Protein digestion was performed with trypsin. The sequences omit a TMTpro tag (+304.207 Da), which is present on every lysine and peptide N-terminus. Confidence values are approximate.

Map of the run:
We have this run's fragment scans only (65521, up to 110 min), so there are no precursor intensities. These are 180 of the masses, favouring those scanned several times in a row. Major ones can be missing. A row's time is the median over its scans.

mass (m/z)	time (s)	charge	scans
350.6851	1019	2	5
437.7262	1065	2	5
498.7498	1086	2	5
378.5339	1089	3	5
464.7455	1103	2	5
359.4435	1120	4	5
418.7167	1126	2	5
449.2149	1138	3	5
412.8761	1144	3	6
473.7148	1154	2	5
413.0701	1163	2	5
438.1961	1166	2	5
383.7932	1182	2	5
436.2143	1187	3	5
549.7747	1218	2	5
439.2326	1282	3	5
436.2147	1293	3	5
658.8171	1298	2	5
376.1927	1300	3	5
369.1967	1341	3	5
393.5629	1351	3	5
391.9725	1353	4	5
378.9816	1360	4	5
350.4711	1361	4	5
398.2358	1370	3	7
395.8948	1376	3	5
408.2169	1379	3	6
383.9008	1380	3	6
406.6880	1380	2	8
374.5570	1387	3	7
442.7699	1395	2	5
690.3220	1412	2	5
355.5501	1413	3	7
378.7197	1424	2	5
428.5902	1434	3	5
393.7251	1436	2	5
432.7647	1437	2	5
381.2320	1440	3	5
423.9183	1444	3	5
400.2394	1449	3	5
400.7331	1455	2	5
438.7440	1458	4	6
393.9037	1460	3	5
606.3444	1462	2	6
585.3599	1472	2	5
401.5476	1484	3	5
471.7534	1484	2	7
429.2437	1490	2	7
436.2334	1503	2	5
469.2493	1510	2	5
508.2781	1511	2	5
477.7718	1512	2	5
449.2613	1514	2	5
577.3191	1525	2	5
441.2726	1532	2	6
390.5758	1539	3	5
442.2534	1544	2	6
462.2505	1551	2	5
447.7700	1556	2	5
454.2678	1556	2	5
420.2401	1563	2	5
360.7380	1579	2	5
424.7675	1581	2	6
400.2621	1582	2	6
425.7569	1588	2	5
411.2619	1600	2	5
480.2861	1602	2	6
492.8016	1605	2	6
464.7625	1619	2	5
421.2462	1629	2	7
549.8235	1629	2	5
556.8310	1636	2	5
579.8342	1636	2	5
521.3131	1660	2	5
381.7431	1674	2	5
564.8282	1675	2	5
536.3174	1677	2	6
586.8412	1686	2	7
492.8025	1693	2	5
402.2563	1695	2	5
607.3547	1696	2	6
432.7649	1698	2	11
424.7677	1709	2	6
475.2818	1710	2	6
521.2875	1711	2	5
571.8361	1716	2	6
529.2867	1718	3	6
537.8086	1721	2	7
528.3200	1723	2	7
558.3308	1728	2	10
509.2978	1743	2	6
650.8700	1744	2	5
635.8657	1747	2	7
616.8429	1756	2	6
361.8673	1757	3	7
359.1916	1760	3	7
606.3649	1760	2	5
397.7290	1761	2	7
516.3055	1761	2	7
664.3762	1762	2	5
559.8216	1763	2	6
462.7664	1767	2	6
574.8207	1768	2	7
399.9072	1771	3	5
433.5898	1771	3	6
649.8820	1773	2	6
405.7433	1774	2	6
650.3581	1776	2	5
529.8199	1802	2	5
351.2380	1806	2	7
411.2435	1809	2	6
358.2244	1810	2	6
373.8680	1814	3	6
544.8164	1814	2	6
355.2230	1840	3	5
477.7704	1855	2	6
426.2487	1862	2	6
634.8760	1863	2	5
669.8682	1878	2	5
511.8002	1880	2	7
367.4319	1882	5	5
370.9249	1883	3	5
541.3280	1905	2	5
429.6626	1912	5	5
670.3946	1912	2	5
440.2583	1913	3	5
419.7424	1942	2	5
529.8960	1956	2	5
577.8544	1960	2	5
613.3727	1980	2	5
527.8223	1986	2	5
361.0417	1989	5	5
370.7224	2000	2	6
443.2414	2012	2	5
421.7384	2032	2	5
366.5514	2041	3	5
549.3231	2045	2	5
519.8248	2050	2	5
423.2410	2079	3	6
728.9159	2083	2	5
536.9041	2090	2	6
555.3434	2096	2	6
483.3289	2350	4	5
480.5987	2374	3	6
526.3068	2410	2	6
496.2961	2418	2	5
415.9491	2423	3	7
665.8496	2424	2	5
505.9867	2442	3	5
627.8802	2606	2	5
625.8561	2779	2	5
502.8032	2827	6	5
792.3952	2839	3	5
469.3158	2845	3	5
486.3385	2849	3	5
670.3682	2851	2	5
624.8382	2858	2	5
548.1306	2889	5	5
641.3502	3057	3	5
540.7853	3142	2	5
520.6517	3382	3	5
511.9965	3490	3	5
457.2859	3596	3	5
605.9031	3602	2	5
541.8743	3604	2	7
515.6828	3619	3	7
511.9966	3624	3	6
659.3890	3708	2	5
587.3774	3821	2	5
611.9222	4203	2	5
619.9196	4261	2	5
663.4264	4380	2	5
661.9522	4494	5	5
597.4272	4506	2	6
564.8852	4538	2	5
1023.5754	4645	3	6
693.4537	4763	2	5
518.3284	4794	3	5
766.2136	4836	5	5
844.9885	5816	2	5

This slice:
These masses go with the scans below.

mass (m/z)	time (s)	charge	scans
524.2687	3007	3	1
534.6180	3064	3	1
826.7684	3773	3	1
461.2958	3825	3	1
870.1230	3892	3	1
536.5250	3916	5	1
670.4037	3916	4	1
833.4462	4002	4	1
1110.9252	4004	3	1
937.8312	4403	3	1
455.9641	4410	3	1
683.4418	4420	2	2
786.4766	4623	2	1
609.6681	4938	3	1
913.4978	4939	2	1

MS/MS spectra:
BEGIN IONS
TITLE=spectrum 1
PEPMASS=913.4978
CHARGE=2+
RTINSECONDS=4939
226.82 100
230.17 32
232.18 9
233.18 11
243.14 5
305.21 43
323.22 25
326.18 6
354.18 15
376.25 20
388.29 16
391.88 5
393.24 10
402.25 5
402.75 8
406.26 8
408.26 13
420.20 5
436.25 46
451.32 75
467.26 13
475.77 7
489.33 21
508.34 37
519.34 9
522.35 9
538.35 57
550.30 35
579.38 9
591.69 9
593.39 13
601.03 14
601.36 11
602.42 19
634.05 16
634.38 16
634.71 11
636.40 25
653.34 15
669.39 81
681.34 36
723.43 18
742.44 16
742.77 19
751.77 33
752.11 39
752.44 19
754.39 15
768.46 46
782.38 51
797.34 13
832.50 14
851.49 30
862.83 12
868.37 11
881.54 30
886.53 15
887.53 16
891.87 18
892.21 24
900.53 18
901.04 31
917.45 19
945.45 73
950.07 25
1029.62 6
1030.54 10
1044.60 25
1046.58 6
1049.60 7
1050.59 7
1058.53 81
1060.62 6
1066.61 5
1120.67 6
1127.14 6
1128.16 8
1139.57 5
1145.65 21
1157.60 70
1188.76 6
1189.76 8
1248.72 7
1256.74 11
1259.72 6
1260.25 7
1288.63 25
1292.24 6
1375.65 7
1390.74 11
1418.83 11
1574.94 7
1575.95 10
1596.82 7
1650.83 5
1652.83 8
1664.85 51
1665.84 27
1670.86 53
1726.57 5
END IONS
Fragment annotation: y1 +K at 451.32 | y2 +S at 538.35 | y3 +M at 669.39 | y4 +V at 768.46 | y5 +L at 881.54 | y6 +Y at 1044.60 | y7 +T at 1145.65 | y9 +NM at 1390.74 | b1 +M at 436.25 | b2 +N at 550.30 | b3 +M at 681.34 | b4 +T at 782.38 | b5 +Y at 945.45 | b6 +L at 1058.53 | b7 +V at 1157.60 | b8 +M at 1288.63 | a1 at 408.26 | a3 at 653.34 | a4 at 754.39 | a5 at 917.45 | a6 at 1030.54 | tag ion at 305.21
Best match: MNMTYLVMSK (99%)

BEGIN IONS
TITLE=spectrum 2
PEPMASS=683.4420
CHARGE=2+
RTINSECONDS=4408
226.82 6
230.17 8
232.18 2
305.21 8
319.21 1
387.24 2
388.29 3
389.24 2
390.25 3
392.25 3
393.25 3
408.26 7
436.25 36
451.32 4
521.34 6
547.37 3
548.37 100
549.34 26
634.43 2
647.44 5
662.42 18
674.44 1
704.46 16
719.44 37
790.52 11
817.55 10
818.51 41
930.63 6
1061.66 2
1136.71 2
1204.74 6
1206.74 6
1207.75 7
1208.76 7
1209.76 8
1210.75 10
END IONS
Fragment annotation: y1 +K at 451.32 | y2 +P at 548.37 | y3 +V at 647.44 | y4 +G at 704.46 | y5 +I at 817.55 | y6 +I at 930.63 | b1 +M at 436.25 | b2 +I at 549.34 | b3 +I at 662.42 | b4 +G at 719.44 | b5 +V at 818.51 | a1 at 408.26 | a2 at 521.34 | a3 at 634.43 | a5 at 790.52 | prec-H2O²⁺ at 674.44 | tag ion at 305.21
Best match: MIIGVPK (99%)

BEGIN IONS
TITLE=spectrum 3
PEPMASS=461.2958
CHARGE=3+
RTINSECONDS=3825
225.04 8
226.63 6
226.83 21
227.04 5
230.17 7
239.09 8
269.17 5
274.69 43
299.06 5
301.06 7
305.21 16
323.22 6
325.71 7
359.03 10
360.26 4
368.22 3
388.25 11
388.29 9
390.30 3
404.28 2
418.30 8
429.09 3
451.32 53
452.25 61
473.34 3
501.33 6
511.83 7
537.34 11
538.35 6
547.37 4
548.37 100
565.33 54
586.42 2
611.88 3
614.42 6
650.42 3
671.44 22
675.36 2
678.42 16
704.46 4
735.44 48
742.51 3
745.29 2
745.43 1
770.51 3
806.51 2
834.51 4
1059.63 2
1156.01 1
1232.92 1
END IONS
Relative to scan 2, the neutral mass is about 16.00 Da heavier. Recurring here: scan 2's y1, y2 and y4. Shifted by that mass: that scan's b1 to 452.25, b2 to 565.33, b3 to 678.42, b4 to 735.44, b5 to 834.51.
Fragment annotation: y1 +K at 451.32 | y2 +P at 548.37 | y2²⁺ at 274.69 | y4 +GV at 704.46 | b1 +M[Oxidation] at 452.25 | b2 +I at 565.33 | b3 +I at 678.42 | b4 +G at 735.44 | b5 +V at 834.51 | b2-CH4SO at 501.33 | b3-CH4SO at 614.42 | b4-CH4SO at 671.44 | b5-CH4SO at 770.51 | a2 at 537.34 | a3 at 650.42 | a5 at 806.51 | tag ion at 305.21
Best match: M[Oxidation]IIGVPK (99%)

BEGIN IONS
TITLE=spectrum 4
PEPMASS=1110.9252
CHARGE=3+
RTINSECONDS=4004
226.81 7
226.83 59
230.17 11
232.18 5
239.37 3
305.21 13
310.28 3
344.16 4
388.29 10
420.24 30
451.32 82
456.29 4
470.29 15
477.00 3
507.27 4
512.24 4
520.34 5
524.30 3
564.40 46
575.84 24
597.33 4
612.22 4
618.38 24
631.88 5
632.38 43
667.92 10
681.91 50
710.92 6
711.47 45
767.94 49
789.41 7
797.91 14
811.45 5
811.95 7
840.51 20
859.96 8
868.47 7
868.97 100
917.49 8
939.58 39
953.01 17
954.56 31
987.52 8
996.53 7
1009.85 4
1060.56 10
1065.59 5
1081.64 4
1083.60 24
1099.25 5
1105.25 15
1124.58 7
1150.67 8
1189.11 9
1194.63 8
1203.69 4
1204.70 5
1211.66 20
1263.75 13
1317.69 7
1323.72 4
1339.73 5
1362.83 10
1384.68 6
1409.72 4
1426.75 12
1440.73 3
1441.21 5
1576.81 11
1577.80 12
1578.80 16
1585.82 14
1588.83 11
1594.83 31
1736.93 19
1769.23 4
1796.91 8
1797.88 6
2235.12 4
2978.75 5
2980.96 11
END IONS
Fragment annotation: y1 +K at 451.32 | y2 +L at 564.40 | y3 +F at 711.47 | y4 +E at 840.51 | y5 +N at 954.56 | y6 +E at 1083.60 | y7 +Q at 1211.66 | y9 +SQ at 1426.75 | y11 +PA at 1594.83 | y11²⁺ at 797.91 | y13 +SD at 1796.91 | b1 +D at 420.24 | b2 +S at 507.27 | b3 +K at 939.58 | b3²⁺ at 470.29 | b5 +PN at 1150.67 | b5²⁺ at 575.84 | b6 +I at 1263.75 | b6²⁺ at 632.38 | b7 +V at 1362.83 | b7²⁺ at 681.91 | b9²⁺ +GD at 767.94 | b10²⁺ +S at 811.45 | b11 +D at 1736.93 | b11²⁺ at 868.97 | b12²⁺ +P at 917.49 | b13²⁺ +A at 953.01 | b14²⁺ +S at 996.53 | b15²⁺ +Q at 1060.56 | b16²⁺ +Q at 1124.58 | b17²⁺ +E at 1189.11 | b21²⁺ at 1440.73 | y6-H2O at 1065.59 | y7-NH3 at 1194.63 | y7-H2O²⁺ at 597.33 | y9-NH3 at 1409.72 | y11-NH3 at 1577.80 | y11-NH3²⁺ at 789.41 | b11-H2O²⁺ at 859.96 | b14-H2O²⁺ at 987.52 | prec-NH3³⁺ at 1105.25 | internal SQQ at 344.16 | internal PASQQ at 512.24 | internal SK at 520.34 | tag ion at 305.21 | b10²⁺ isotope at 811.95 | y11-NH3 isotope at 1578.80
Best match: DSKPNIVGDSDPASQQENEFLK (99%)

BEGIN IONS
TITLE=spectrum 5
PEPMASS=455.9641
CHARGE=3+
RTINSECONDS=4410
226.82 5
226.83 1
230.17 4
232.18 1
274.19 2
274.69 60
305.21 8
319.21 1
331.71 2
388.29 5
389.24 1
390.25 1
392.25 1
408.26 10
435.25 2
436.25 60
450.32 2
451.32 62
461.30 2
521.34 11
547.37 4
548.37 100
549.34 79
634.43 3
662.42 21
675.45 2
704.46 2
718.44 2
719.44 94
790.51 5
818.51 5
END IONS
The same neutral mass as scan 2, in a different charge state and at about the same time. Shared peaks include scan 2's b1, b2, b3, b4, b5, y1, y2 and y4.
Fragment annotation: y1 +K at 451.32 | y2 +P at 548.37 | y2²⁺ at 274.69 | y4 +GV at 704.46 | b1 +M at 436.25 | b2 +I at 549.34 | b3 +I at 662.42 | b4 +G at 719.44 | b5 +V at 818.51 | a1 at 408.26 | a2 at 521.34 | a3 at 634.43 | a5 at 790.51 | tag ion at 305.21
Best match: MIIGVPK (98%)

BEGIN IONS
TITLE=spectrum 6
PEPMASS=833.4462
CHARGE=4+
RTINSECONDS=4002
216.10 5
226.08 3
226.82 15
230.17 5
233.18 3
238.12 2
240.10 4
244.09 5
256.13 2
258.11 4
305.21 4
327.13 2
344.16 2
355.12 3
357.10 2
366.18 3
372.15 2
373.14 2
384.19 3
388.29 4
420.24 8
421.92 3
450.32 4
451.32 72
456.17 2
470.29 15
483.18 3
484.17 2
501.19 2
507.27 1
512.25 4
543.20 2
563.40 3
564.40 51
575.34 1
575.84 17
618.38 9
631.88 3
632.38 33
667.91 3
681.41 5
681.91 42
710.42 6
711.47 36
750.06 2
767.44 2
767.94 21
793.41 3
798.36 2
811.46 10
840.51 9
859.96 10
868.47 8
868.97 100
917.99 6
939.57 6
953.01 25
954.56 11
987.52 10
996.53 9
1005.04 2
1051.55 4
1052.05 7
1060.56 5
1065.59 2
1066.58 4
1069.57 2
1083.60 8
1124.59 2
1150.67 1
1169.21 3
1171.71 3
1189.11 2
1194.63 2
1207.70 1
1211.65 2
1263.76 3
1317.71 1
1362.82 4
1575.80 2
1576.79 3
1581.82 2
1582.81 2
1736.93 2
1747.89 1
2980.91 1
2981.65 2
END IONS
The same neutral mass as scan 4, at another charge and at about the same time. Shared peaks include scan 4's b17²⁺, y1, y2, y3, y4, y5, y6 and y7.
Fragment annotation: y1 +K at 451.32 | y2 +L at 564.40 | y3 +F at 711.47 | y4 +E at 840.51 | y5 +N at 954.56 | y6 +E at 1083.60 | y7 +Q at 1211.65 | b1 +D at 420.24 | b2 +S at 507.27 | b3 +K at 939.57 | b3²⁺ at 470.29 | b5 +PN at 1150.67 | b5²⁺ at 575.84 | b6 +I at 1263.76 | b6²⁺ at 632.38 | b7 +V at 1362.82 | b7²⁺ at 681.91 | b8²⁺ +G at 710.42 | b9²⁺ +D at 767.94 | b10²⁺ +S at 811.46 | b11 +D at 1736.93 | b11²⁺ at 868.97 | b13²⁺ +PA at 953.01 | b14²⁺ +S at 996.53 | b15²⁺ +Q at 1060.56 | b16²⁺ +Q at 1124.59 | b17²⁺ +E at 1189.11 | y6-H2O at 1065.59 | y6-NH3 at 1066.58 | y7-NH3 at 1194.63 | b11-H2O²⁺ at 859.96 | b14-H2O²⁺ at 987.52 | b15-H2O²⁺ at 1051.55 | b15-NH3²⁺ at 1052.05 | internal SQ at 216.10 | internal EN-H2O at 226.08 | internal PAS-H2O at 238.12 | internal QE-H2O at 240.10 | internal EN at 244.09 | internal PAS at 256.13 | internal QE at 258.11 | internal SQQ at 344.16 | internal ENE-H2O at 355.12 | internal QEN at 372.15 | internal ENE at 373.14 | internal PASQ at 384.19 | internal QENE at 501.19 | internal PASQQ at 512.25 | tag ion at 305.21
Best match: DSKPNIVGDSDPASQQENEFLK (99%)

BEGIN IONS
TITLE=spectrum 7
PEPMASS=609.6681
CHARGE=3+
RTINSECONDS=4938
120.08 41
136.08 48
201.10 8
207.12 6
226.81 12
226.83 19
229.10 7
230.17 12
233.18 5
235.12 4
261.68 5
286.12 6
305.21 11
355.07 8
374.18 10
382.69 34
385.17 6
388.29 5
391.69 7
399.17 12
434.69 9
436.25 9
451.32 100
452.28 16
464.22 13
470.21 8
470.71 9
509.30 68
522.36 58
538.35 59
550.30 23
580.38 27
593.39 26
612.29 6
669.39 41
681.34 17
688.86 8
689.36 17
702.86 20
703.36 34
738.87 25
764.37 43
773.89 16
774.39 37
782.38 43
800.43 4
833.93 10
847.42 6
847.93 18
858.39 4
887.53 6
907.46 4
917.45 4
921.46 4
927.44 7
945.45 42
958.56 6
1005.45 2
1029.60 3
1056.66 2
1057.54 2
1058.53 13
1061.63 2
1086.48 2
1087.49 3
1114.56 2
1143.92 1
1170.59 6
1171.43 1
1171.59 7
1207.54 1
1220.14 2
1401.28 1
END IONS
Fragment annotation: y1 +K at 451.32 | y2 +S at 538.35 | y3 +M at 669.39 | b1 +M at 436.25 | b2 +N at 550.30 | b3 +M at 681.34 | b4 +T at 782.38 | b5 +Y at 945.45 | b6 +L at 1058.53 | b4-H2O at 764.37 | b5-H2O at 927.44 | a5 at 917.45 | Y immonium at 136.08 | tag ion at 305.21
Best match: MNMTYLVMSK as its M+1 isotope (99%)

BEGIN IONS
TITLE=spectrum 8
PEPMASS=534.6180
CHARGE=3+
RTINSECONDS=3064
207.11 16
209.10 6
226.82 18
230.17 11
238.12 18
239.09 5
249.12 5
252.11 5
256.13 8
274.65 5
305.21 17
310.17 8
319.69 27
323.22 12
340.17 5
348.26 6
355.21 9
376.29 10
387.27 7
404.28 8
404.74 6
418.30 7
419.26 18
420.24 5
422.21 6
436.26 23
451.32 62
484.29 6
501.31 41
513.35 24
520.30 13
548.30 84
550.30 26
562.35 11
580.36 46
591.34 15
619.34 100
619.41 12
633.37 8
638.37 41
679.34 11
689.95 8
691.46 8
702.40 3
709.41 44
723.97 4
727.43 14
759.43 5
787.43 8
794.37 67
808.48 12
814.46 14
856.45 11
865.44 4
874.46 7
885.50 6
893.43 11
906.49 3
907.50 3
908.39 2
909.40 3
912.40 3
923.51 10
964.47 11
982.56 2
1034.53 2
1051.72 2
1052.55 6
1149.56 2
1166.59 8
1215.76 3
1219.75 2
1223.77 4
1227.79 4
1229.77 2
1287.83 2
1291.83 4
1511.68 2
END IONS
Fragment annotation: y3 +VLR at 387.27 | y4 +N at 501.31 | y5 +H at 638.37 | y5²⁺ at 319.69 | y6 +A at 709.41 | y6²⁺ at 355.21 | y7 +V at 808.48 | y7²⁺ at 404.74 | y8 +D at 923.51 | y9 +E at 1052.55 | y10 +N at 1166.59 | b1 +M at 436.26 | b2 +N at 550.30 | b3 +E at 679.34 | b4 +D at 794.37 | b5 +V at 893.43 | b6 +A at 964.47 | y4-NH3 at 484.29 | y9-H2O at 1034.53 | y10-NH3 at 1149.56 | a5 at 865.44 | internal VAHN at 422.21 | tag ion at 305.21
Best match: MNEDVAHNVLR (99%)
Likely interfering peptide: NEAPASFEK (3+, m/z 534.30): y1 at 451.32 | b2 at 548.30 | y2 at 580.36 | b3 at 619.34 | y3 at 727.43 | b5 at 787.43 | y4 at 814.46 | b6 at 874.46 | y5 at 885.50 | y6 at 982.56

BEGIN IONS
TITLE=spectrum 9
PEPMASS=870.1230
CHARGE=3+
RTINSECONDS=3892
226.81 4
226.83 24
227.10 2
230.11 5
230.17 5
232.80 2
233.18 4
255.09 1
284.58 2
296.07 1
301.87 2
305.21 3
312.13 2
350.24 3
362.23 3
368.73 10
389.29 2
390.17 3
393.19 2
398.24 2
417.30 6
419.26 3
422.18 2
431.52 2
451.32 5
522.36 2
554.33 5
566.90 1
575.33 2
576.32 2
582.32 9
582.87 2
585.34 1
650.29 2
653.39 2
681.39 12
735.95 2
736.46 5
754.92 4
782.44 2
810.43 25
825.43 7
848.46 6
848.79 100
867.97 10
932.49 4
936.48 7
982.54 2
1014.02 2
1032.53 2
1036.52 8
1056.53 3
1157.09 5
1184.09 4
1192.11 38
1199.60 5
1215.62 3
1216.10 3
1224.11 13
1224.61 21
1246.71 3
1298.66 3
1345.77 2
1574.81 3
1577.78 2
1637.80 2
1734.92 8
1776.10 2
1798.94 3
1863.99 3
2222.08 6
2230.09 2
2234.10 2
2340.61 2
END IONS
Fragment annotation: y1 +K at 451.32 | y3 +RE at 736.46 | y3²⁺ at 368.73 | y12 at 1798.94 | y14²⁺ +VE at 1014.02 | b1 +G at 362.23 | b2 +G at 419.26 | b3 +Y at 582.32 | b4 +V at 681.39 | b5 +E at 810.43 | b7 +PE at 1036.52 | b8 +Y at 1199.60 | b9 +V at 1298.66 | y8-CH4SO at 1246.71 | y9-CH4SO at 1345.77 | y12-CH4SO at 1734.92 | y13-CH4SO at 1863.99 | y16-NH3 at 2230.09 | a3 at 554.33 | a4 at 653.39 | prec-CH4SO³⁺ at 848.79 | internal PEY at 390.17 | tag ion at 305.21
Best match: GGYVEPEYVQAM[Oxidation]LDREK (99%)

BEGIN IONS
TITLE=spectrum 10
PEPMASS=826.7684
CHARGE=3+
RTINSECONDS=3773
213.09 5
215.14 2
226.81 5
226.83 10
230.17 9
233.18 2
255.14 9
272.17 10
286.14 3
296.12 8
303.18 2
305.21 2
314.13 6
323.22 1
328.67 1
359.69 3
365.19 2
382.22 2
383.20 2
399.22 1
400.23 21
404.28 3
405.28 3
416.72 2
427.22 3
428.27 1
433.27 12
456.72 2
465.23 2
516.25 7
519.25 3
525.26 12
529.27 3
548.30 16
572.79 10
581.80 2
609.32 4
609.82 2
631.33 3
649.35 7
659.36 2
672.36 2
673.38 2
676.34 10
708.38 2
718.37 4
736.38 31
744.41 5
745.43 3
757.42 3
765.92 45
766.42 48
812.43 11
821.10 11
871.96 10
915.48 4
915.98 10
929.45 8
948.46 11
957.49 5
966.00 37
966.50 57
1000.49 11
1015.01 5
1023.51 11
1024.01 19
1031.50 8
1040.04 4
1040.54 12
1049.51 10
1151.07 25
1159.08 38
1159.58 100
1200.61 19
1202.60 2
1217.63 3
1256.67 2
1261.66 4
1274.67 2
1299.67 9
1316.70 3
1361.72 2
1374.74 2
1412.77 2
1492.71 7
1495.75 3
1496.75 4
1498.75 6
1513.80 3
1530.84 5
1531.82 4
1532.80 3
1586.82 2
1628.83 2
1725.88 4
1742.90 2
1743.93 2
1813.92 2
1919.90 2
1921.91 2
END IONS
Fragment annotation: y2 +PR at 272.17 | y3 +Q at 400.23 | y4 +E at 529.27 | y5 +F at 676.34 | y6²⁺ +R at 416.72 | y10 at 1217.63 | y10²⁺ at 609.32 | y11 +V at 1316.70 | y13 +TL at 1530.84 | y13²⁺ at 765.92 | y15 +PD at 1742.90 | y15²⁺ at 871.96 | y16²⁺ +S at 915.48 | y17²⁺ +T at 966.00 | y18²⁺ +D at 1023.51 | b1 +Q at 433.27 | b2 +D at 548.30 | b3 +T at 649.35 | b4 +S at 736.38 | b6 +PD at 948.46 | b7 +T at 1049.51 | b9 +LV at 1261.66 | b12 +VTA at 1532.80 | b16²⁺ at 1040.04 | y2-NH3 at 255.14 | y3-H2O at 382.22 | y3-NH3 at 383.20 | y7-NH3 at 929.45 | y7-NH3²⁺ at 465.23 | y8-NH3 at 1000.49 | y10-NH3 at 1200.61 | y11-NH3 at 1299.67 | y12-NH3 at 1412.77 | y15-NH3 at 1725.88 | y17-NH3²⁺ at 957.49 | y18-NH3²⁺ at 1015.01 | b3-H2O at 631.33 | b4-H2O at 718.37 | b7-H2O at 1031.50 | b15-H2O²⁺ at 966.50 | a1 at 405.28 | a4 at 708.38 | prec-NH3³⁺ at 821.10 | internal PD at 213.09 | internal TL at 215.14 | internal TSP at 286.14 | internal PDT-H2O at 296.12 | internal PDT at 314.13 | internal PDTL at 427.22 | tag ion at 305.21 | y13²⁺ isotope at 766.42 | y18²⁺ isotope at 1024.01
Best match: QDTSPDTLVVTANRFEQPR (99%)

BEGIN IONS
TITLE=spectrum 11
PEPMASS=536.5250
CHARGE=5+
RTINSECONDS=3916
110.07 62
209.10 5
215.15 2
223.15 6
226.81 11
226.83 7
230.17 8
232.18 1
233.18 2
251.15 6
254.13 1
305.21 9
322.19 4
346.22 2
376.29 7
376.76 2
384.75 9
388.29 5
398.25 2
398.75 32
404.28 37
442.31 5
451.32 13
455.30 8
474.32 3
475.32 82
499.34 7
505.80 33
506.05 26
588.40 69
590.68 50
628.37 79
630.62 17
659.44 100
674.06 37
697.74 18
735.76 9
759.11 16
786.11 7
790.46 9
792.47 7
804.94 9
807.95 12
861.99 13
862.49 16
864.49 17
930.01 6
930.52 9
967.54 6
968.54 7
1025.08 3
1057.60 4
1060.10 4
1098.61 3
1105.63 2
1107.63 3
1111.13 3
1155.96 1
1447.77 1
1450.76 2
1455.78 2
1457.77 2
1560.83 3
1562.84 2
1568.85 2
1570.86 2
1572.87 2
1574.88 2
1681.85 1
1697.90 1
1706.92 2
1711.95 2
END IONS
Fragment annotation: y1 +K at 451.32 | y2²⁺ +K at 442.31 | y3²⁺ +N at 499.34 | y9³⁺ at 590.68 | y10³⁺ +L at 628.37 | y11³⁺ +H at 674.06 | y12³⁺ +A at 697.74 | y14³⁺ +AL at 759.11 | b1 +V at 404.28 | b2 +A at 475.32 | b3 +L at 588.40 | b4 +A at 659.44 | b5²⁺ +H at 398.75 | b6²⁺ +L at 455.30 | a1 at 376.29 | internal AH at 209.10 | internal HL-CO at 223.15 | internal HL at 251.15 | internal LAH at 322.19 | H immonium at 110.07 | tag ion at 305.21
Best match: VALAHLLNREEMNKK (99%)

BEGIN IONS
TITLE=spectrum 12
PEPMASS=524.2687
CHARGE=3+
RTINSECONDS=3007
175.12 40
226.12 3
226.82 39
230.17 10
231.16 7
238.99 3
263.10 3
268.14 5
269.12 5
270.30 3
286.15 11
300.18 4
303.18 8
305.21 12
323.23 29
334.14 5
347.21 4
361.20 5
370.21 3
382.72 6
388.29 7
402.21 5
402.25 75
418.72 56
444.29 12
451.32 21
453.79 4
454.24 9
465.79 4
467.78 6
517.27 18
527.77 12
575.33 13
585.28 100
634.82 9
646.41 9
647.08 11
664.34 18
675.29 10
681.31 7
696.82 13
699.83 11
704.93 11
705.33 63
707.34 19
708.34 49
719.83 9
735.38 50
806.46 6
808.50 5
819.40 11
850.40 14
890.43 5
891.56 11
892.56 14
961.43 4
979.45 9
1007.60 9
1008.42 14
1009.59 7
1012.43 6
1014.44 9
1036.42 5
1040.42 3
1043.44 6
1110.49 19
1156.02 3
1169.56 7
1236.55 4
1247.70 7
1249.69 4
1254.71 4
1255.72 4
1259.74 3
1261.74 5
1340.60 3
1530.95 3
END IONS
Fragment annotation: y1 +R at 175.12 | y2 +Q at 303.18 | y3 +V at 402.25 | y4 +D at 517.27 | y5 +F at 664.34 | y6 +A at 735.38 | y7 +D at 850.40 | y8 +E at 979.45 | y9 +M at 1110.49 | b1²⁺ +R at 231.16 | b3²⁺ +ME at 361.20 | b4²⁺ +D at 418.72 | b5²⁺ +A at 454.24 | b6²⁺ +F at 527.77 | b7 +D at 1169.56 | b7²⁺ at 585.28 | b8²⁺ +V at 634.82 | y2-NH3 at 286.15 | y8-H2O at 961.43 | b2-NH3 at 575.33 | b4-NH3 at 819.40 | b5-NH3 at 890.43 | internal FD at 263.10 | internal DAF at 334.14 | tag ion at 305.21
Best match: RMEDAFDVQR (99%)

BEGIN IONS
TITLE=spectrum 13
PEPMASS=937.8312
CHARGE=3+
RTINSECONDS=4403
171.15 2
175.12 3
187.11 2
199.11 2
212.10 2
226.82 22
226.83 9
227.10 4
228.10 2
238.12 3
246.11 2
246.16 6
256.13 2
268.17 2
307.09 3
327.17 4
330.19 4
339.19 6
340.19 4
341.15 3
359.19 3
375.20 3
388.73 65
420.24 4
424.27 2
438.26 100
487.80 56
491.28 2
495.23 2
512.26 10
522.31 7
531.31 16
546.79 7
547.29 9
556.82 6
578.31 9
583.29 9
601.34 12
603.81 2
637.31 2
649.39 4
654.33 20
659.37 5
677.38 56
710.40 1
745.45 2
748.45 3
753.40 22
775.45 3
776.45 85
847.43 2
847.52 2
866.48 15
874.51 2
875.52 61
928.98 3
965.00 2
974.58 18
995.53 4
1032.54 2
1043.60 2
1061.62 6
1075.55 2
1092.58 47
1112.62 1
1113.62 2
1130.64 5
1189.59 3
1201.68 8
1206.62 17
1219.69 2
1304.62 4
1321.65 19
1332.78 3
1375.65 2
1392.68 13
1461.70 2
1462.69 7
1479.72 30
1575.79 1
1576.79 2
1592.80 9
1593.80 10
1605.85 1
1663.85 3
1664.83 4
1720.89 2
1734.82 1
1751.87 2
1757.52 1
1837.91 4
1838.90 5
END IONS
Fragment annotation: y1 +R at 175.12 | y2 +A at 246.16 | y3 +E at 375.20 | y4 +H at 512.26 | y5 +A at 583.29 | y6 +A at 654.33 | y7 +V at 753.40 | y8 +I at 866.48 | y9 +E at 995.53 | y10 +P at 1092.58 | y10²⁺ at 546.79 | y11 +N at 1206.62 | y11²⁺ at 603.81 | y12 +D at 1321.65 | y13 +A at 1392.68 | y14 +S at 1479.72 | y15 +I at 1592.80 | y16 +A at 1663.85 | y18 +SS at 1837.91 | b1 +D at 420.24 | b2 +A at 491.28 | b3 +S at 578.31 | b4 +V at 677.38 | b5 +V at 776.45 | b6 +V at 875.52 | b7 +V at 974.58 | b8 +S at 1061.62 | b10 +SA at 1219.69 | b11 +I at 1332.78 | b14 +SAD at 1605.85 | y4-NH3 at 495.23 | y6-NH3 at 637.31 | y10-NH3 at 1075.55 | y11-NH3 at 1189.59 | y12-NH3 at 1304.62 | y13-NH3 at 1375.65 | y14-H2O at 1461.70 | y14-NH3 at 1462.69 | y15-NH3 at 1575.79 | b4-H2O at 659.37 | b8-H2O at 1043.60 | b9-H2O at 1130.64 | b10-H2O at 1201.68 | a4 at 649.39 | a5 at 748.45 | a6 at 847.52 | internal SV at 187.11 | internal PE-CO at 199.11 | internal NP at 212.10 | internal PE at 227.10 | internal SSA-H2O at 228.10 | internal SSA at 246.11 | internal PEI at 340.19 | internal NPE at 341.15 | internal SSAI at 359.19 | y10²⁺ isotope at 547.29 | y15-NH3 isotope at 1576.79 | y15 isotope at 1593.80 | y18 isotope at 1838.90
Best match: DASVVVVSSAISADNPEIVAAHEAR (99%)

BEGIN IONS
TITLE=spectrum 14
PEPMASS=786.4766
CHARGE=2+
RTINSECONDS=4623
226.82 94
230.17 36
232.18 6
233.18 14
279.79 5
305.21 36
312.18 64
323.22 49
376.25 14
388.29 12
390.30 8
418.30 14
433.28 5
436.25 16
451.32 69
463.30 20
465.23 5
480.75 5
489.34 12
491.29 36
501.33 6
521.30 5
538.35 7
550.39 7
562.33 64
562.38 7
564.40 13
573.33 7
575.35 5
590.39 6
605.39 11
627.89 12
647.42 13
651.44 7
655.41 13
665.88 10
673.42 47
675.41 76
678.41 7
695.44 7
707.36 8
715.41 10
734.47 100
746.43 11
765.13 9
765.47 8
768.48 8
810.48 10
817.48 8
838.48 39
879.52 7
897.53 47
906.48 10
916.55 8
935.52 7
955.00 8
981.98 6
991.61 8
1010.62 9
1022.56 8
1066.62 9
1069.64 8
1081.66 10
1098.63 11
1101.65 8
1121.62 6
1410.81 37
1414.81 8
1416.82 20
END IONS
Fragment annotation: y1 +K at 451.32 | y2 +V at 550.39 | y4 +PS at 734.47 | y5 +Y at 897.53 | y6 +I at 1010.62 | y7 +A at 1081.66 | b1 +W at 491.29 | b2 +A at 562.33 | b3 +I at 675.41 | b4 +Y at 838.48 | b6 +PS at 1022.56 | b7 +V at 1121.62 | y5-H2O at 879.52 | a1 at 463.30 | a3 at 647.42 | a4 at 810.48 | tag ion at 305.21
Best match: WAIYPSVK (99%)

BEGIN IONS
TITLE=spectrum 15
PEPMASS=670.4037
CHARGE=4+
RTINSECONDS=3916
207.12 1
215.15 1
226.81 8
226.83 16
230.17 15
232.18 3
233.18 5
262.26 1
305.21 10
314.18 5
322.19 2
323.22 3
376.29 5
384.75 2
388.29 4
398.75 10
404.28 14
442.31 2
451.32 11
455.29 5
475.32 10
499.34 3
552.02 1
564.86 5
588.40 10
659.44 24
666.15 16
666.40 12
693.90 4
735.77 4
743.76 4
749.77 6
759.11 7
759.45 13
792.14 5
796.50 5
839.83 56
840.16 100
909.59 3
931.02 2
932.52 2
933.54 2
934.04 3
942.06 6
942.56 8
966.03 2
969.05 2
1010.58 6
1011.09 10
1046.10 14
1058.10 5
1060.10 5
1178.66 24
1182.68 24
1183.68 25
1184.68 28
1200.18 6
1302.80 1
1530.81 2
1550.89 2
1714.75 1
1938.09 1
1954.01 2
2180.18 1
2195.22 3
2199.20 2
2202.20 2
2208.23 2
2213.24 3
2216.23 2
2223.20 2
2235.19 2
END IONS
Same neutral mass as scan 11, at another charge and at about the same time. The peaks in common include that scan's b3, b4, b5²⁺, b6²⁺, y1, y2²⁺, y3²⁺ and y14³⁺.
Fragment annotation: y1 +K at 451.32 | y2²⁺ +K at 442.31 | y3²⁺ +N at 499.34 | y4²⁺ +M at 564.86 | y6²⁺ +EE at 693.90 | y10²⁺ at 942.06 | y11²⁺ +H at 1010.58 | y12²⁺ +A at 1046.10 | y14³⁺ +AL at 759.11 | b1 +V at 404.28 | b2 +A at 475.32 | b3 +L at 588.40 | b4 +A at 659.44 | b5 +H at 796.50 | b5²⁺ at 398.75 | b6 +L at 909.59 | b6²⁺ at 455.29 | b11 at 1550.89 | y10-NH3²⁺ at 933.54 | a1 at 376.29 | prec-NH3⁴⁺ at 666.15 | internal LAH at 322.19 | tag ion at 305.21 | prec-NH3⁴⁺ isotope at 666.40 | y14³⁺ isotope at 759.45 | y10-NH3²⁺ isotope at 934.04 | y10²⁺ isotope at 942.56 | y11²⁺ isotope at 1011.09
Best match: VALAHLLNREEMNKK (99%)

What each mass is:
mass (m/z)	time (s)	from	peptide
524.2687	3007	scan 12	RMEDAFDVQR
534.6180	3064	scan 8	MNEDVAHNVLR
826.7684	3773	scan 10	QDTSPDTLVVTANRFEQPR
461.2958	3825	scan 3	M[Oxidation]IIGVPK
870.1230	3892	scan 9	GGYVEPEYVQAM[Oxidation]LDREK
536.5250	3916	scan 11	VALAHLLNREEMNKK
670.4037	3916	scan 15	VALAHLLNREEMNKK
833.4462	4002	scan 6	DSKPNIVGDSDPASQQENEFLK
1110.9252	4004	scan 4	DSKPNIVGDSDPASQQENEFLK
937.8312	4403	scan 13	DASVVVVSSAISADNPEIVAAHEAR
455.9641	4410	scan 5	MIIGVPK
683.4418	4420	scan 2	MIIGVPK
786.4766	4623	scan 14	WAIYPSVK
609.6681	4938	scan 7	MNMTYLVMSK as its M+1 isotope
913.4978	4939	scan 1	MNMTYLVMSK